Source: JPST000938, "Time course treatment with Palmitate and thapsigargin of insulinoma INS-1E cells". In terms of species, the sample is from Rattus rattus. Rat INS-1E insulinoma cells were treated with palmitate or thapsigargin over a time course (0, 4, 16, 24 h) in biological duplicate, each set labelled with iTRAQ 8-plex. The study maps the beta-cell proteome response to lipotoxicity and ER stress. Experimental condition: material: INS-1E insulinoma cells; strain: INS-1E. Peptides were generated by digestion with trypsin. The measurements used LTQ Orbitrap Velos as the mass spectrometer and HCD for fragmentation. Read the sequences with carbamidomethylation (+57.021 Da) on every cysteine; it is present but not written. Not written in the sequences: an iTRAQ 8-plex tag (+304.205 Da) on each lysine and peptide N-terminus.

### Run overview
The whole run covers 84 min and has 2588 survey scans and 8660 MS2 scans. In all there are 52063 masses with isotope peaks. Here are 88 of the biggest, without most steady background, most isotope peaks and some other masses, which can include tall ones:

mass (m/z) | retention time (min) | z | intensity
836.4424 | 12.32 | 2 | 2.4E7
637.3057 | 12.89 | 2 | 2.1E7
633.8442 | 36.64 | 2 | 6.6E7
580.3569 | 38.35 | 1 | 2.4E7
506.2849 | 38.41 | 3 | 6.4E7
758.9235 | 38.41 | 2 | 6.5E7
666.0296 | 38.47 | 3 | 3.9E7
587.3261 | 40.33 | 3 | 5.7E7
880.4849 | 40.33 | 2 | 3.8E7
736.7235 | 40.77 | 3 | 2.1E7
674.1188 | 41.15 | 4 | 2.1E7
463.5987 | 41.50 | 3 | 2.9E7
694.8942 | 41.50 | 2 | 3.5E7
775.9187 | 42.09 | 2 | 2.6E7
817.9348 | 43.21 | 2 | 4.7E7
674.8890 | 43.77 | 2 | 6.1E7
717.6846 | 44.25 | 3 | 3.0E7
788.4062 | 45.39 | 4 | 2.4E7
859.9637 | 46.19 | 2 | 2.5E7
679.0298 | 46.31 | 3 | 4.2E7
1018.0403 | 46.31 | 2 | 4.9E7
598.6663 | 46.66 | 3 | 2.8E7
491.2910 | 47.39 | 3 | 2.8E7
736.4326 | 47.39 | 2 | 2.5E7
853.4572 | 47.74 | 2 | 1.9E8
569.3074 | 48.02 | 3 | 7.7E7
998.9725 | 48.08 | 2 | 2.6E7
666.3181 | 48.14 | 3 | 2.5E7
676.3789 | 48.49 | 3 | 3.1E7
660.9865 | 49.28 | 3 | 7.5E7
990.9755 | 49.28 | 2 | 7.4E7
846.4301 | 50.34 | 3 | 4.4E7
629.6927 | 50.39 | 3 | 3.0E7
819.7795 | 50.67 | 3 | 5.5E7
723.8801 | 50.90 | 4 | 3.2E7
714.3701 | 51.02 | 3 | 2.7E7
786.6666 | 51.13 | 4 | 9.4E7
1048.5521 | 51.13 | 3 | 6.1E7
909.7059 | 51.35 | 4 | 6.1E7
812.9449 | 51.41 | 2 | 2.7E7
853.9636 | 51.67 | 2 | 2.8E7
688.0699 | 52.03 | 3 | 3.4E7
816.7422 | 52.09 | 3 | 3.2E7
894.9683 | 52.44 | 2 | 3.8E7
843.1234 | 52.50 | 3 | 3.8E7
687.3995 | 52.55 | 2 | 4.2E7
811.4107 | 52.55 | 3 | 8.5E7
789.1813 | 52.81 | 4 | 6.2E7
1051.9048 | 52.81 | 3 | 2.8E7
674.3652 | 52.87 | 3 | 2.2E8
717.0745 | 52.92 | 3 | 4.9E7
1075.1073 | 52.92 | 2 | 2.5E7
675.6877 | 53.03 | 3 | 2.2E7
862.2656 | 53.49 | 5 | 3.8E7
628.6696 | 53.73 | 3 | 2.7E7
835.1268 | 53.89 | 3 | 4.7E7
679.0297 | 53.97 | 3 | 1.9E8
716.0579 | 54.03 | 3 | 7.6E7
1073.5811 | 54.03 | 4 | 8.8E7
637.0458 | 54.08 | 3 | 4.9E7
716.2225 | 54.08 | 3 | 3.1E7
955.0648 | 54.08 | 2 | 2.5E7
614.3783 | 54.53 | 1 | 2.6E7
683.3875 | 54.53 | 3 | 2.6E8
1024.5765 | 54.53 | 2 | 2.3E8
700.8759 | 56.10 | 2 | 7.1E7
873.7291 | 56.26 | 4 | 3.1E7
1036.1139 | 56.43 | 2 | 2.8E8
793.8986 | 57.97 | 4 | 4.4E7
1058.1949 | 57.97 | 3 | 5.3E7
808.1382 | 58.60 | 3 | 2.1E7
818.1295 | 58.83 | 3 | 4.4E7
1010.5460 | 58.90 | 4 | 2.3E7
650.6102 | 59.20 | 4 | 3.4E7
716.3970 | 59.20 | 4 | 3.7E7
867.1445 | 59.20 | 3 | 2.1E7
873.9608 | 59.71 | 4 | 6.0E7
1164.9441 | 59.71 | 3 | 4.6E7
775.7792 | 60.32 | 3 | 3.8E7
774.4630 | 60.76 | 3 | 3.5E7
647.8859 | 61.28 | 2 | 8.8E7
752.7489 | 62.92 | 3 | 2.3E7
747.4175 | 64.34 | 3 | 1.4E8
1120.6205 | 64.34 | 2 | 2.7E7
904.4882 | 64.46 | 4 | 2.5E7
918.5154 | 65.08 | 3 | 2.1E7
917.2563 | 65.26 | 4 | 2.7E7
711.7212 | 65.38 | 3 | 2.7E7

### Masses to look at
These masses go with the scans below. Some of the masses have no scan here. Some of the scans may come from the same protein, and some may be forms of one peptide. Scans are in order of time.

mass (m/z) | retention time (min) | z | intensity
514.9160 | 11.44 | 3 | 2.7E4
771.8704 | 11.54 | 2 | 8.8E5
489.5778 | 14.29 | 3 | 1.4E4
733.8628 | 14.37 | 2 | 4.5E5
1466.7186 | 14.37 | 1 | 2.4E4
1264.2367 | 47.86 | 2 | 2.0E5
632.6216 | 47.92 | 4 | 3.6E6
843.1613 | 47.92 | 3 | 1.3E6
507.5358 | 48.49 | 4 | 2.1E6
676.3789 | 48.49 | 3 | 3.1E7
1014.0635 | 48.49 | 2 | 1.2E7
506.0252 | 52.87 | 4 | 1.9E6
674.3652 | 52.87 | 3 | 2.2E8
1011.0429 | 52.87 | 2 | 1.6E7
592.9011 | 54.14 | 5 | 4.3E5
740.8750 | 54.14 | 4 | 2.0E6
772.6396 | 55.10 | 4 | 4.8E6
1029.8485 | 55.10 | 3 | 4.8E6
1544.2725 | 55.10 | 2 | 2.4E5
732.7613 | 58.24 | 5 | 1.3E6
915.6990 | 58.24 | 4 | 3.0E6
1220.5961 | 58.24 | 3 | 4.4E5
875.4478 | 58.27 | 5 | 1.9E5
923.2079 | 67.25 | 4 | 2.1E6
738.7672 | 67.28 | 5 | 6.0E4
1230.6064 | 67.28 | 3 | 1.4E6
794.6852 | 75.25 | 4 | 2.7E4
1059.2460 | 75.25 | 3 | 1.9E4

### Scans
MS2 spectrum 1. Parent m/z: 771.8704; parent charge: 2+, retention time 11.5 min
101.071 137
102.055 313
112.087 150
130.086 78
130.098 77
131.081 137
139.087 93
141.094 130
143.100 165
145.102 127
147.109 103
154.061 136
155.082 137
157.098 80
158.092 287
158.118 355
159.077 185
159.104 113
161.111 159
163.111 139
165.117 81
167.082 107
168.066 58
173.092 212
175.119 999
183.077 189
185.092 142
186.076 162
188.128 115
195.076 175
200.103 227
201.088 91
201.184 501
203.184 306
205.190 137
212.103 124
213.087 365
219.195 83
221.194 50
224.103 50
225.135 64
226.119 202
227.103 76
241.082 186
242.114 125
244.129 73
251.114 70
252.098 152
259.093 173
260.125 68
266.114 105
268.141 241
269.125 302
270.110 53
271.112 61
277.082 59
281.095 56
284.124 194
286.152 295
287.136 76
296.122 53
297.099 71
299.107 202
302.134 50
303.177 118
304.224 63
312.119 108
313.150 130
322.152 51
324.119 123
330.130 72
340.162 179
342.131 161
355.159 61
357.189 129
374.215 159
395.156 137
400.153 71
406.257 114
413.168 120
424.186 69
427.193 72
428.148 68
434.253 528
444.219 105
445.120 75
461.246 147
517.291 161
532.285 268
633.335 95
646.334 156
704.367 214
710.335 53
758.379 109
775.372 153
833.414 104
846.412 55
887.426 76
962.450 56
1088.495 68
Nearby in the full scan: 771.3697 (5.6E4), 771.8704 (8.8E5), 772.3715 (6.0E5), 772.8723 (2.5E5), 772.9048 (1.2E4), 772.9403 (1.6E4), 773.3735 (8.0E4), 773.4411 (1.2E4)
Fragment ions: 175.119 y1 +R, 303.177 y2 +Q, 374.215 y3 +A, 461.246 y4 +S, 532.285 y5 +A, 633.335 y6 +T, 704.367 y7 +A, 833.414 y8 +E, 962.450 y9 +E, 434.253 b1 +E, 710.335 b3 +M[Oxidation]E, 158.092 y1-17, 286.152 y2-17, 357.189 y3-17, 444.219 y4-17, 517.291 b2-64, 646.334 b3-64, 775.372 b4-64, 846.412 b5-64, 406.257 a1, 226.119 internal-ATA-18, 242.114 internal-TAS-18, 244.129 internal-ATA, 260.125 internal-TAS, 269.125 internal-SAQ-18, 284.124 internal-EAT-18, 287.136 internal-SAQ, 302.134 internal-EAT, 312.119 internal-EEA-18, 330.130 internal-EEA, 101.071 immonium Q, 102.055 immonium E, 112.087 immonium R-17
Suggested sequence: EM[Oxidation]EEATASAQR
Reliability: almost certain

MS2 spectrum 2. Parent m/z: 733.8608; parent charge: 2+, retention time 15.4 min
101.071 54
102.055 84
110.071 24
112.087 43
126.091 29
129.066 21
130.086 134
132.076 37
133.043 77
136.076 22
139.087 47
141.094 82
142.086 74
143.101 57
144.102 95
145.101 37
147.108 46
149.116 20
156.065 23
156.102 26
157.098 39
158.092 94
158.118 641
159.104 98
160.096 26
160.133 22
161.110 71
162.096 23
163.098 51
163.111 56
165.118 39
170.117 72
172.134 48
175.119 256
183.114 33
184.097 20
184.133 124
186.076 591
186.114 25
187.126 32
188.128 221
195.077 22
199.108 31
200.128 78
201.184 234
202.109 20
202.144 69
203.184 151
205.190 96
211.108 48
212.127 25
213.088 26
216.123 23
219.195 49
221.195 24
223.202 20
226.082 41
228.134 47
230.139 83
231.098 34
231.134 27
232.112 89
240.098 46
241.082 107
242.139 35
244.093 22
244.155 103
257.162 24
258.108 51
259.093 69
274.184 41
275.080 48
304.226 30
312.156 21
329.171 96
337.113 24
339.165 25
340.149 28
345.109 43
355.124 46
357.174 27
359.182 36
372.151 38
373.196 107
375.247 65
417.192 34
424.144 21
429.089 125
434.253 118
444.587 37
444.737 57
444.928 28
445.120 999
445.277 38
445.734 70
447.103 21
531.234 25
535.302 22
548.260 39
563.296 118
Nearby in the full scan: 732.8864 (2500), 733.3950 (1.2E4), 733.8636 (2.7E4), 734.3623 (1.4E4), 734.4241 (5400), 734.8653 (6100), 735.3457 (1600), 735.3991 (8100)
Fragment ions: 175.119 y1 +R, 274.184 y2 +V, 548.260 y4 +NC, 434.253 b1 +E, 563.296 b2 +E, 158.092 y1-17, 257.162 y2-17, 417.192 y3-17, 531.234 y4-17, 535.302 a2, 101.071 immonium Q, 102.055 immonium E, 112.087 immonium R-17, 133.043 immonium C(cam)
Suggested sequence: EEVQENCVR
Reliability: highly likely

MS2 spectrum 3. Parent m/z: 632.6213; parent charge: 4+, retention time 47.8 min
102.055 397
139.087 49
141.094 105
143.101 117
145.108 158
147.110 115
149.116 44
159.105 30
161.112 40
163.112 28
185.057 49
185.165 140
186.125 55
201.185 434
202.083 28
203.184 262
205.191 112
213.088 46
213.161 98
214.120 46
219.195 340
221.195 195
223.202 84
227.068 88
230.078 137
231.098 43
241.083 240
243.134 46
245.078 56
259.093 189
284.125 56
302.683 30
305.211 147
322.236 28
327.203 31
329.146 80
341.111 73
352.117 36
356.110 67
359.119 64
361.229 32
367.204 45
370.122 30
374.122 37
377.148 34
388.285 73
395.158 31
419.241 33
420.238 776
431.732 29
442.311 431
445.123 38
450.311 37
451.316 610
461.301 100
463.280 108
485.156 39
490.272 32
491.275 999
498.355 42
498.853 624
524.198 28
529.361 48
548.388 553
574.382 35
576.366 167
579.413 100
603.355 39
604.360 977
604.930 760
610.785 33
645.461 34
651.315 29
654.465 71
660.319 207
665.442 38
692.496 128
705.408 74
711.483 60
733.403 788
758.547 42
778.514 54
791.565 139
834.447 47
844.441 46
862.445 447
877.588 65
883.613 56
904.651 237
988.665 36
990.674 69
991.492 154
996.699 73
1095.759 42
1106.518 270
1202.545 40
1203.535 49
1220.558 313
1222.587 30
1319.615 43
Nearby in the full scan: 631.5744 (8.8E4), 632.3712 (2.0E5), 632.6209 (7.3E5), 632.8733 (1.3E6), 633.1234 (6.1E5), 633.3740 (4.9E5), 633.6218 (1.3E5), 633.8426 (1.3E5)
Fragment ions: 451.316 y1 +K, 883.613 y2 +K, 442.311 y2^2, 996.699 y3 +L, 498.853 y3^2, 1095.759 y4 +V, 548.388 y4^2, 604.930 y5^2 +L, 654.465 y6^2 +V, 711.483 y7^2 +N, 420.238 b1 +D, 491.275 b2 +A, 604.360 b3 +L, 733.403 b4 +E, 862.445 b5 +E, 991.492 b6 +E, 1106.518 b7 +D, 1220.558 b8 +N, 1319.615 b9 +V, 844.441 b5-18, 1202.545 b8-18, 1203.535 b8-17, 463.280 a2, 576.366 a3, 705.408 a4, 834.447 a5, 185.165 internal-VL-28, 186.125 internal-NV-28, 202.083 internal-DN-28, 213.161 internal-VL, 214.120 internal-NV, 227.068 internal-ED-18, 230.078 internal-DN, 231.098 internal-EE-28, 241.083 internal-EE-18, 243.134 internal-LE, 245.078 internal-ED, 259.093 internal-EE, 327.203 internal-NVL, 329.146 internal-DNV, 341.111 internal-EDN-18, 356.110 internal-EED-18, 359.119 internal-EDN, 374.122 internal-EED, 645.461 internal-VLK, 758.547 internal-LVLK, 102.055 immonium E, 305.211 whole tag
Suggested sequence: DALEEEDNVLVLKK
Reliability: almost certain

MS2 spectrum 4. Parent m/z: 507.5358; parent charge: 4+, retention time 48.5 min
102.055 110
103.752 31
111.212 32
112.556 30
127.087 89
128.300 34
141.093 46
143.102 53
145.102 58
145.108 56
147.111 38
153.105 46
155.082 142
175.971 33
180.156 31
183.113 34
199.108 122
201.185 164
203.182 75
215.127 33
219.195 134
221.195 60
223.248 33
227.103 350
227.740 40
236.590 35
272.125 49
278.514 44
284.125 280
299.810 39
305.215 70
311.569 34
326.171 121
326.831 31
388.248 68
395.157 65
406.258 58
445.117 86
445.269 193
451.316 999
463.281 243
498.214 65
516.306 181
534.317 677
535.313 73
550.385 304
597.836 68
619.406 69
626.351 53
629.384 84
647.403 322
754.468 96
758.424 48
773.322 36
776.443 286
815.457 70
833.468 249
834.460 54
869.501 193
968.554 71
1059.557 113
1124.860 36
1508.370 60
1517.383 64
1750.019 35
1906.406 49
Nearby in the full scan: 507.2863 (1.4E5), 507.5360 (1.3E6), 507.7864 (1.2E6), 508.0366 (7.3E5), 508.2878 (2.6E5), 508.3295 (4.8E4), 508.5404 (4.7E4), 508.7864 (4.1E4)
Fragment ions: 451.316 y1 +K, 550.385 y2 +V, 754.468 y4 +GF, 869.501 y5 +D, 597.836 y8^2 +PEV, 626.351 y9^2 +G, 406.258 b1 +T, 463.281 b2 +G, 534.317 b3 +A, 647.403 b4 +L, 776.443 b5 +E, 833.468 b6 +G, 1059.557 b8 +PE, 445.269 b2-18, 516.306 b3-18, 629.384 b4-18, 758.424 b5-18, 815.457 b6-18, 619.406 a4, 127.087 internal-GP-28, 155.082 internal-GP, 199.108 internal-PE-28, 227.103 internal-PE, 272.125 internal-VDG, 284.125 internal-EGP, 326.171 internal-PEV, 498.214 internal-PEVDG, 102.055 immonium E, 305.215 whole tag, 535.313 b3 13C, 834.460 b6 13C
Suggested sequence: TGALEGPEVDGFVK
Reliability: almost certain

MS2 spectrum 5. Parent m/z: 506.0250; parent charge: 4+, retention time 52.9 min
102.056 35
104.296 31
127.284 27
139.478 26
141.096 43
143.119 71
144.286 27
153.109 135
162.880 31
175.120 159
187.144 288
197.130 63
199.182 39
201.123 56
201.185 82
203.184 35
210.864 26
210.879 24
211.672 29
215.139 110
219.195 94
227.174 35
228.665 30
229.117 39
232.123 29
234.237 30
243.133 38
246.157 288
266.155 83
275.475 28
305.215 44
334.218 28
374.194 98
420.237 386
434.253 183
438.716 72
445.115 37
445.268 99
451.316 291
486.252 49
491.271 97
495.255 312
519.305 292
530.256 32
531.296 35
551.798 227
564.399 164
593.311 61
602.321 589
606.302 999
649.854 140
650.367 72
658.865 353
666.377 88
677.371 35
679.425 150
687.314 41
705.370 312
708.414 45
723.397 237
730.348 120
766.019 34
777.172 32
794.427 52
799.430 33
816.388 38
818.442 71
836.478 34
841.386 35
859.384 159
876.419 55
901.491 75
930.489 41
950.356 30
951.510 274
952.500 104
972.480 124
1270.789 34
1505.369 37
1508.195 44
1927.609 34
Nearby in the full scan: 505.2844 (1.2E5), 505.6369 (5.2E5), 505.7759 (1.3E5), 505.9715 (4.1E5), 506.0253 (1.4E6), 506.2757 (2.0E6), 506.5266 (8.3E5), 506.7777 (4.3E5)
Fragment ions: 175.120 y1 +R, 246.157 y2 +A, 531.296 y4 +RE, 266.155 y4^2, 374.194 y6^2 +SE, 876.419 y7 +E, 438.716 y7^2, 495.255 y8^2 +L, 551.798 y9^2 +L, 602.321 y10^2 +T, 658.865 y11^2 +L, 708.414 y12^2 +V, 794.427 y14^2 +GD, 434.253 b1 +E, 491.271 b2 +G, 606.302 b3 +D, 705.370 b4 +V, 818.442 b5 +L, 730.348 y6-17, 859.384 y7-17, 972.480 y8-17, 486.252 y8-18^2, 593.311 y10-18^2, 649.854 y11-18^2, 650.367 y11-17^2, 901.491 b6-18, 677.371 a4, 187.144 internal-LT-28, 197.130 internal-LT-18, 199.182 internal-LL-28, 215.139 internal-LT, 227.174 internal-LL, 243.133 internal-LE, 102.056 immonium E, 305.215 whole tag
Suggested sequence: EGDVLTLLESEREAR
Reliability: almost certain

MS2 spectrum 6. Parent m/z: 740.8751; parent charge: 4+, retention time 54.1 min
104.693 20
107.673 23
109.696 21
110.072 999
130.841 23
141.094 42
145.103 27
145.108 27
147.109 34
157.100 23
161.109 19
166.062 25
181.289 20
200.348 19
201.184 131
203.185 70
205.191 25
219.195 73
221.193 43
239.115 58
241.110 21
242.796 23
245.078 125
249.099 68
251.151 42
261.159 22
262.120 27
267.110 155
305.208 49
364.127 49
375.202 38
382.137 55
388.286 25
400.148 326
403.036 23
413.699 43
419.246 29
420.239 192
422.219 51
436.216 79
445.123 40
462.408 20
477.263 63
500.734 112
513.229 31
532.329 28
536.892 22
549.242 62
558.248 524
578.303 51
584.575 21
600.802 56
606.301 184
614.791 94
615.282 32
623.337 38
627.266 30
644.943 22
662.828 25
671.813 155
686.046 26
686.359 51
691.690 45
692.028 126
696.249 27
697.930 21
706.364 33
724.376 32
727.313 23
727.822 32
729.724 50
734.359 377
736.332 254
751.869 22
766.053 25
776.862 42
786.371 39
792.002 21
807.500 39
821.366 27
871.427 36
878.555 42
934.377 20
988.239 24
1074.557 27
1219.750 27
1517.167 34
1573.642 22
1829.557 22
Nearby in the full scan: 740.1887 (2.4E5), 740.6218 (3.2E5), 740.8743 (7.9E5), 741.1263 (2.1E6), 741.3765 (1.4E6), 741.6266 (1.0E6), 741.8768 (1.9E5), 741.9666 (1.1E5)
Fragment ions: 400.148 y3 +HED, 513.229 y4 +I, 627.266 y5 +N, 578.303 y12^3, 420.239 b1 +D, 477.263 b2 +G, 606.301 b3 +E, 734.359 b4 +Q, 871.427 b5 +H, 436.216 b5^2, 500.734 b6^2 +E, 558.248 b7^2 +D, 614.791 b8^2 +L, 671.813 b9^2 +N, 736.332 b10^2 +E, 692.028 b13^3 +VAK, 729.724 b14^3 +L, 245.078 y2-18, 382.137 y3-18, 549.242 b7-18^2, 727.822 b10-17^2, 776.862 b11-18^2, 706.364 a4, 239.115 internal-HE-28, 249.099 internal-HE-18, 251.151 internal-IH, 261.159 internal-LF, 262.120 internal-FN, 267.110 internal-HE, 375.202 internal-LFN, 807.500 internal-KLFN, 110.072 immonium H, 305.208 whole tag, 615.282 b8^2 13C
Suggested sequence: DGEQHEDLNEVAKLFNIHED
Reliability: almost certain

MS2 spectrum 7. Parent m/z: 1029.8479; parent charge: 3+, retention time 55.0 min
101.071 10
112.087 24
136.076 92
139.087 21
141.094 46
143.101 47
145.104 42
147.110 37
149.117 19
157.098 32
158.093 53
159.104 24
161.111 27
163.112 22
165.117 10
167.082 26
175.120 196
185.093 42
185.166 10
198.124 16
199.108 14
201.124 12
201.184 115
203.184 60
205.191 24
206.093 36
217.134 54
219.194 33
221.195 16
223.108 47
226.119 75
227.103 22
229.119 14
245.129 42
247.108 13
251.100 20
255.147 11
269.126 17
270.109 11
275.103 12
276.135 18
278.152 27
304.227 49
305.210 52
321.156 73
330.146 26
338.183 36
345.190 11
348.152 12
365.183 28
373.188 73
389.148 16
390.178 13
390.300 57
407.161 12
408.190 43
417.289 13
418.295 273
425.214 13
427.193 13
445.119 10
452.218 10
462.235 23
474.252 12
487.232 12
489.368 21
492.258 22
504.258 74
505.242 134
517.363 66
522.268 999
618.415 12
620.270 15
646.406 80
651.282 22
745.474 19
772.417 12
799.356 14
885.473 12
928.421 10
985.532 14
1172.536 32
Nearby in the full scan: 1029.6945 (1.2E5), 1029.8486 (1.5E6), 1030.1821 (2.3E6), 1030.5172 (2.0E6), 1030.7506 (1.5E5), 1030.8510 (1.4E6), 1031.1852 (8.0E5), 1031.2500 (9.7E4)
Fragment ions: 175.120 y1 +R, 338.183 y2 +Y, 425.214 y3 +S, 522.268 y4 +P, 928.421 y7 +QYD, 1172.536 y9 +PF, 418.295 b1 +L, 517.363 b2 +V, 646.406 b3 +E, 745.474 b4 +V, 772.417 b11^2, 158.093 y1-17, 321.156 y2-17, 408.190 y3-17, 504.258 y4-18, 505.242 y4-17, 620.270 y5-17, 390.300 a1, 489.368 a2, 618.415 a3, 157.098 internal-VG, 167.082 internal-PS-18, 185.093 internal-PS, 198.124 internal-PQ-28, 199.108 internal-EP-28, 201.124 internal-VE-28, 217.134 internal-FP-28, 223.108 internal-SY-28, 226.119 internal-PQ, 227.103 internal-EP, 229.119 internal-VE, 245.129 internal-FP, 251.100 internal-SY, 276.135 internal-QF, 330.146 internal-PSY-18, 348.152 internal-PSY, 373.188 internal-PQF, 407.161 internal-QYD, 452.218 internal-PEPQ, 651.282 internal-PFQYD, 101.071 immonium Q, 112.087 immonium R-17, 136.076 immonium Y, 305.210 whole tag
Suggested sequence: LVEVGTEREPEPQFPFQYDPSYR
Reliability: almost certain

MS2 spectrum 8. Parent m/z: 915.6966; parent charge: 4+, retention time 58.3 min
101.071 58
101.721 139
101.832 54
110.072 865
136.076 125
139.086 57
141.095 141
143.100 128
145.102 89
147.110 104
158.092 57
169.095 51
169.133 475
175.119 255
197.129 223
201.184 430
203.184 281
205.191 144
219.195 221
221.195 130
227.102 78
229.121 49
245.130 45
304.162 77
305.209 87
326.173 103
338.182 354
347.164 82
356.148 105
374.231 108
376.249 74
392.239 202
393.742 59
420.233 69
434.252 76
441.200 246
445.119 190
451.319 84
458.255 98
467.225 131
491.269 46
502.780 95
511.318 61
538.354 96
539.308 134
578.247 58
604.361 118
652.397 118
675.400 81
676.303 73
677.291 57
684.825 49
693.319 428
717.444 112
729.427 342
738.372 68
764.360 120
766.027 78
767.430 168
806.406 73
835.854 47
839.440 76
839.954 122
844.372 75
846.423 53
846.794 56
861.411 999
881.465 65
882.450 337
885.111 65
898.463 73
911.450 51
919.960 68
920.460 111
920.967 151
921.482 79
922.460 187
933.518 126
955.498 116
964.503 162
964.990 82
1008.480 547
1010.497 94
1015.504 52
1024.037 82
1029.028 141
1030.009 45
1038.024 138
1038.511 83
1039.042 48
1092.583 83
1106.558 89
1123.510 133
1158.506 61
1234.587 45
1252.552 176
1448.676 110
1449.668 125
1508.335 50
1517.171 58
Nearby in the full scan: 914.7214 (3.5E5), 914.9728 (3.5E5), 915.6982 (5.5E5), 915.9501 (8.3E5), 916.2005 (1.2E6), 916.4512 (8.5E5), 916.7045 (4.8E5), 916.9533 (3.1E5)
Fragment ions: 175.119 y1 +R, 338.182 y2 +Y, 467.225 y3 +E, 693.319 y5 +PE, 347.164 y5^2, 764.360 y6 +A, 861.411 y7 +P, 1008.480 y8 +F, 1123.510 y9 +D, 1252.552 y10 +E, 676.303 y11^2 +V, 1448.676 y12 +P, 392.239 b1 +S, 539.308 b2 +F, 652.397 b3 +L, 767.430 b4 +D, 882.450 b5 +D, 839.440 b9^2, 920.967 b10^2 +Y, 964.503 b11^2 +S, 1038.024 b12^2 +F, 1106.558 b13^2 +H, 846.423 b16^3 +PVE, 158.092 y1-17, 578.247 y4-18, 844.372 y7-17, 955.498 b11-18^2, 1029.028 b12-18^2, 511.318 a2, 911.450 parent-17^4, 169.095 internal-PA, 169.133 internal-PV-28, 197.129 internal-PV, 227.102 internal-PE, 229.121 internal-LD, 245.130 internal-FP, 326.173 internal-PVE, 356.148 internal-PEE, 441.200 internal-PVED, 110.072 immonium H, 136.076 immonium Y, 305.209 whole tag, 839.954 b9^2 13C, 921.482 b10^2 13C, 964.990 b11^2 13C, 1038.511 b12^2 13C, 1449.668 y12 13C
Suggested sequence: SFLDDFESKYSFHPVEDFPAPEEYR
Reliability: almost certain

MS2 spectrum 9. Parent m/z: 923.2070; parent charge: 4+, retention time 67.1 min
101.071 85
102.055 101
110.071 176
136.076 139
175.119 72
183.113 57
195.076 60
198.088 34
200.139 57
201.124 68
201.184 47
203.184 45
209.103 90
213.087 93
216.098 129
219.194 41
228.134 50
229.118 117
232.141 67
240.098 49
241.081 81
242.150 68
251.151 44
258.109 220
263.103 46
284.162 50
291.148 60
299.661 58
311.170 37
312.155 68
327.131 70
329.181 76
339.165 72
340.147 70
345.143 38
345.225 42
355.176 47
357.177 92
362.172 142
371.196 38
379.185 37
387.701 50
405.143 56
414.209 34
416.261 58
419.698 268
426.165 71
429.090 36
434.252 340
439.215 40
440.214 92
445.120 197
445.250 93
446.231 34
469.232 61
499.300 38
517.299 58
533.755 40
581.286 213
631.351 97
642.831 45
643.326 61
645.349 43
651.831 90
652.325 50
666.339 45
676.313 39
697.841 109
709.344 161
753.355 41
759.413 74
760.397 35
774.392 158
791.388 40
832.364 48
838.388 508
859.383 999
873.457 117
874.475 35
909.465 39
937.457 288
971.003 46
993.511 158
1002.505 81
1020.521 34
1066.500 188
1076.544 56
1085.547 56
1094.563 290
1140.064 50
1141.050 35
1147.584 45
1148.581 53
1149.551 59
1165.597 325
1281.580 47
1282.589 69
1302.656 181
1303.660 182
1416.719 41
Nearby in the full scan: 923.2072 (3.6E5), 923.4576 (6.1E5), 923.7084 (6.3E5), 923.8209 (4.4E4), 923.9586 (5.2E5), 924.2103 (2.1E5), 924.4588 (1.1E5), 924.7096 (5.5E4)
Fragment ions: 175.119 y1 +R, 232.141 y2 +G, 345.225 y3 +L, 416.261 y4 +A, 517.299 y5 +T, 631.351 y6 +N, 759.413 y7 +Q, 993.511 y9 +AY, 1094.563 y10 +T, 1165.597 y11 +A, 1302.656 y12 +H, 651.831 y12^2, 1148.581 y20^2, 434.252 b1 +E, 581.286 b2 +M[Oxidation], 709.344 b3 +Q, 838.388 b4 +E, 937.457 b5 +V, 1066.500 b6 +E, 1281.580 b8 +TN, 499.300 y5-18, 371.196 y7-18^2, 1076.544 y10-18, 1147.584 y11-18, 642.831 y12-18^2, 643.326 y12-17^2, 1140.064 y20-17^2, 1303.660 y23-18^2, 645.349 b3-64, 774.392 b4-64, 873.457 b5-64, 1002.505 b6-64, 1149.551 b7-18, 909.465 a5, 198.088 internal-TN-18, 200.139 internal-NL-28, 201.124 internal-EV-28, 209.103 internal-HA, 216.098 internal-TN, 228.134 internal-NL, 229.118 internal-EV, 240.098 internal-QE-18, 242.150 internal-LQ, 251.151 internal-LH, 258.109 internal-QE, 263.103 internal-FD, 311.170 internal-TNL-18, 327.131 internal-ETN-18, 329.181 internal-TNL, 339.165 internal-QEV-18, 345.143 internal-ETN, 357.177 internal-QEV, 362.172 internal-VFD, 405.143 internal-M[Oxidation]QE, 414.209 internal-YLH, 426.165 internal-FDY, 101.071 immonium Q, 102.055 immonium E, 110.071 immonium H, 136.076 immonium Y, 652.325 y12^2 13C, 874.475 b5-64 13C, 1282.589 b8 13C
Suggested sequence: EM[Oxidation]QEVETNLQEVVFDYLHATAYQNTALGR
Reliability: almost certain

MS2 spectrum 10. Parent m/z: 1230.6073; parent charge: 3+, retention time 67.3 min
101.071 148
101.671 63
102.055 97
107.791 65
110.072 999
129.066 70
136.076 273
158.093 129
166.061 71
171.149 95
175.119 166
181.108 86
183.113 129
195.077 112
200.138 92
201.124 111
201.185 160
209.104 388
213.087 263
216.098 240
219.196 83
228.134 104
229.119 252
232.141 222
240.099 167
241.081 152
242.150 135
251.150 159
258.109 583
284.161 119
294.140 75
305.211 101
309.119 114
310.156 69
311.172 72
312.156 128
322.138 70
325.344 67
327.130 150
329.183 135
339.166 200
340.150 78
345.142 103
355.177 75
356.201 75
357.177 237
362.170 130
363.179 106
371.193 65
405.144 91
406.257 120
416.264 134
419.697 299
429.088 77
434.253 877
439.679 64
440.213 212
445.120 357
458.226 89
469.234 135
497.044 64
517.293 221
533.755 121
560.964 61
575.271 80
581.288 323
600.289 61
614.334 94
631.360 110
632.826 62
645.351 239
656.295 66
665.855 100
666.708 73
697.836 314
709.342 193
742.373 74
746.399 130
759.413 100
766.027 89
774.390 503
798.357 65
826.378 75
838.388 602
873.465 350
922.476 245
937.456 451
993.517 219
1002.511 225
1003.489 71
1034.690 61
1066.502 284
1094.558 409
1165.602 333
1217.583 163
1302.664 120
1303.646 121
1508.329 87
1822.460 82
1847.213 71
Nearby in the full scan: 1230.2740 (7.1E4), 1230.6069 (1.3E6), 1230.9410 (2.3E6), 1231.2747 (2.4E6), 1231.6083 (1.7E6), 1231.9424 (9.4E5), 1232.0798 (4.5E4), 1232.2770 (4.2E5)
Same neutral mass as scan 9, in a different charge state and at about the same time. The peaks in common include scan 9's y2, y4, y6, y7, y9, y10, y11 and y12.
Fragment ions: 175.119 y1 +R, 232.141 y2 +G, 416.264 y4 +AL, 631.360 y6 +NT, 759.413 y7 +Q, 922.476 y8 +Y, 993.517 y9 +A, 1094.558 y10 +T, 1165.602 y11 +A, 1302.664 y12 +H, 434.253 b1 +E, 581.288 b2 +M[Oxidation], 709.342 b3 +Q, 838.388 b4 +E, 937.456 b5 +V, 1066.502 b6 +E, 158.093 y1-17, 614.334 y6-17, 742.373 y7-17, 1303.646 y23-18^2, 517.293 b2-64, 645.351 b3-64, 774.390 b4-64, 873.465 b5-64, 1002.511 b6-64, 1217.583 b8-64, 406.257 a1, 242.150 internal-ALG, 310.156 internal-HAT, 311.172 internal-TNL-18, 327.130 internal-ETN-18, 329.183 internal-TNL, 339.166 internal-QEV-18, 345.142 internal-ETN, 357.177 internal-QEV, 362.170 internal-VFD, 371.193 internal-LQE, 405.144 internal-M[Oxidation]QE, 458.226 internal-ETNL, 101.071 immonium Q, 102.055 immonium E, 110.072 immonium H, 136.076 immonium Y, 305.211 whole tag
Suggested sequence: EM[Oxidation]QEVETNLQEVVFDYLHATAYQNTALGR
Reliability: almost certain

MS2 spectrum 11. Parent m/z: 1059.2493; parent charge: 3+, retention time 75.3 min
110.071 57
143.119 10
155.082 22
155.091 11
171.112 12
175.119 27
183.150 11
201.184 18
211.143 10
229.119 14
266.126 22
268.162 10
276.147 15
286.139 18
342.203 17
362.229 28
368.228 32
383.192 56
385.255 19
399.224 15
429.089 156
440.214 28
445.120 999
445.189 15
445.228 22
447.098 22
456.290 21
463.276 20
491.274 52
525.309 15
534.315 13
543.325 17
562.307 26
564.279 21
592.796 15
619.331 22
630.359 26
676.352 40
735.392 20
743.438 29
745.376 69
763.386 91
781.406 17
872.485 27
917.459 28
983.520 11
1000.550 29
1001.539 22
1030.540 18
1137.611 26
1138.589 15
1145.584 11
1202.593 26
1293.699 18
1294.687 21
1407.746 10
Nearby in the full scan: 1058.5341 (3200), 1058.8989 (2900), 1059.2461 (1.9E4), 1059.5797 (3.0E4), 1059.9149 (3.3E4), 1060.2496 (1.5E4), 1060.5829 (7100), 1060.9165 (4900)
Fragment ions: 175.119 y1 +R, 385.255 y3 +PL, 456.290 y4 +A, 543.325 y5 +S, 630.359 y6 +S, 743.438 y7 +L, 872.485 y8 +E, 1000.550 y9 +Q, 1137.611 y10 +H, 1293.699 y12 +GV, 1407.746 y28^2, 362.229 b1 +G, 491.274 b2 +E, 562.307 b3 +A, 619.331 b4 +G, 676.352 b5 +G, 763.386 b6 +S, 917.459 b8 +PG, 1030.540 b9 +L, 1145.584 b10 +D, 1202.593 b11 +G, 368.228 y3-17, 525.309 y5-18, 983.520 y9-17, 745.376 b6-18, 463.276 a2, 534.315 a3, 735.392 a6, 268.162 internal-PGL, 286.139 internal-GLD, 342.203 internal-LLD, 383.192 internal-PGLD, 399.224 internal-LDGL, 440.214 internal-PGLDG, 110.071 immonium H, 1001.539 y9 13C, 1294.687 y12 13C
Suggested sequence: GEAGGSPGLDGLLDLLLGVHQELSSAPLR
Reliability: almost certain

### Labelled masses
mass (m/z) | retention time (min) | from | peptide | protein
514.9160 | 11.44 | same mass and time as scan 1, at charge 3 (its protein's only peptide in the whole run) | EM[Oxidation]EEATASAQR | Vps18 (rests on one peptide)
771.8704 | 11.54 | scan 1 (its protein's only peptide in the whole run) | EM[Oxidation]EEATASAQR | Vps18 (rests on one peptide)
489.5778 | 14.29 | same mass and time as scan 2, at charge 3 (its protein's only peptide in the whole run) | EEVQENCVR | Eeig1 (rests on one peptide)
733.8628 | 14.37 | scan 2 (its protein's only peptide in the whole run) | EEVQENCVR | Eeig1 (rests on one peptide)
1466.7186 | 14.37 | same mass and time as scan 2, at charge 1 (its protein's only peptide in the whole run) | EEVQENCVR | Eeig1 (rests on one peptide)
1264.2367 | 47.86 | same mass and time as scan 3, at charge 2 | DALEEEDNVLVLKK | P4hb
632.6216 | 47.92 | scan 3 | DALEEEDNVLVLKK | P4hb
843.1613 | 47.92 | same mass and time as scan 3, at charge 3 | DALEEEDNVLVLKK | P4hb
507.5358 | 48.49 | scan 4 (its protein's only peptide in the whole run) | TGALEGPEVDGFVK | Scgn (rests on one peptide)
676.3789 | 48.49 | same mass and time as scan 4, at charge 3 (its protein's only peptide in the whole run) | TGALEGPEVDGFVK | Scgn (rests on one peptide)
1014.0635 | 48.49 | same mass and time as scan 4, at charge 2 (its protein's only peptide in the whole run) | TGALEGPEVDGFVK | Scgn (rests on one peptide)
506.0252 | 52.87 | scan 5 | EGDVLTLLESEREAR | Rps28
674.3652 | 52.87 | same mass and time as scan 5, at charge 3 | EGDVLTLLESEREAR | Rps28
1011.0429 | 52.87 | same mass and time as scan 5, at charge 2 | EGDVLTLLESEREAR | Rps28
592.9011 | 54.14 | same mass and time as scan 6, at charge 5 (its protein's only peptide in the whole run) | DGEQHEDLNEVAKLFNIHED | Aifm1 (rests on one peptide)
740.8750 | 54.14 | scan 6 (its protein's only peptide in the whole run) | DGEQHEDLNEVAKLFNIHED | Aifm1 (rests on one peptide)
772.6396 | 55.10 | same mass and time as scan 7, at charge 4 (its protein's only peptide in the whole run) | LVEVGTEREPEPQFPFQYDPSYR | Gprasp1 (rests on one peptide)
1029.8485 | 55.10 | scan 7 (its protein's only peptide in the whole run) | LVEVGTEREPEPQFPFQYDPSYR | Gprasp1 (rests on one peptide)
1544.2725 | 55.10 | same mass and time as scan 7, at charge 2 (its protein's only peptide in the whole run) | LVEVGTEREPEPQFPFQYDPSYR | Gprasp1 (rests on one peptide)
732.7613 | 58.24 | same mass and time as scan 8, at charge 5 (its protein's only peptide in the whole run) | SFLDDFESKYSFHPVEDFPAPEEYR | Wipf2 (rests on one peptide)
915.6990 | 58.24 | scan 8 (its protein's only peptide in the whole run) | SFLDDFESKYSFHPVEDFPAPEEYR | Wipf2 (rests on one peptide)
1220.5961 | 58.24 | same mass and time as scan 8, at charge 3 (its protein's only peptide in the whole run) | SFLDDFESKYSFHPVEDFPAPEEYR | Wipf2 (rests on one peptide)
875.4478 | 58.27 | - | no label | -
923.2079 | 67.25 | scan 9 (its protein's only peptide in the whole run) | EM[Oxidation]QEVETNLQEVVFDYLHATAYQNTALGR | Pmpcb (rests on one peptide)
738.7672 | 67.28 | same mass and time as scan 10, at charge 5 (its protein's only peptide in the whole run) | EM[Oxidation]QEVETNLQEVVFDYLHATAYQNTALGR | Pmpcb (rests on one peptide)
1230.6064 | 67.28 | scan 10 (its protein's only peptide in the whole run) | EM[Oxidation]QEVETNLQEVVFDYLHATAYQNTALGR | Pmpcb (rests on one peptide)
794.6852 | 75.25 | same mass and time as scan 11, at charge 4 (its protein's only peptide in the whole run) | GEAGGSPGLDGLLDLLLGVHQELSSAPLR | Cdc42bpg (rests on one peptide)
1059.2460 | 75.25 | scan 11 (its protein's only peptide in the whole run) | GEAGGSPGLDGLLDLLLGVHQELSSAPLR | Cdc42bpg (rests on one peptide)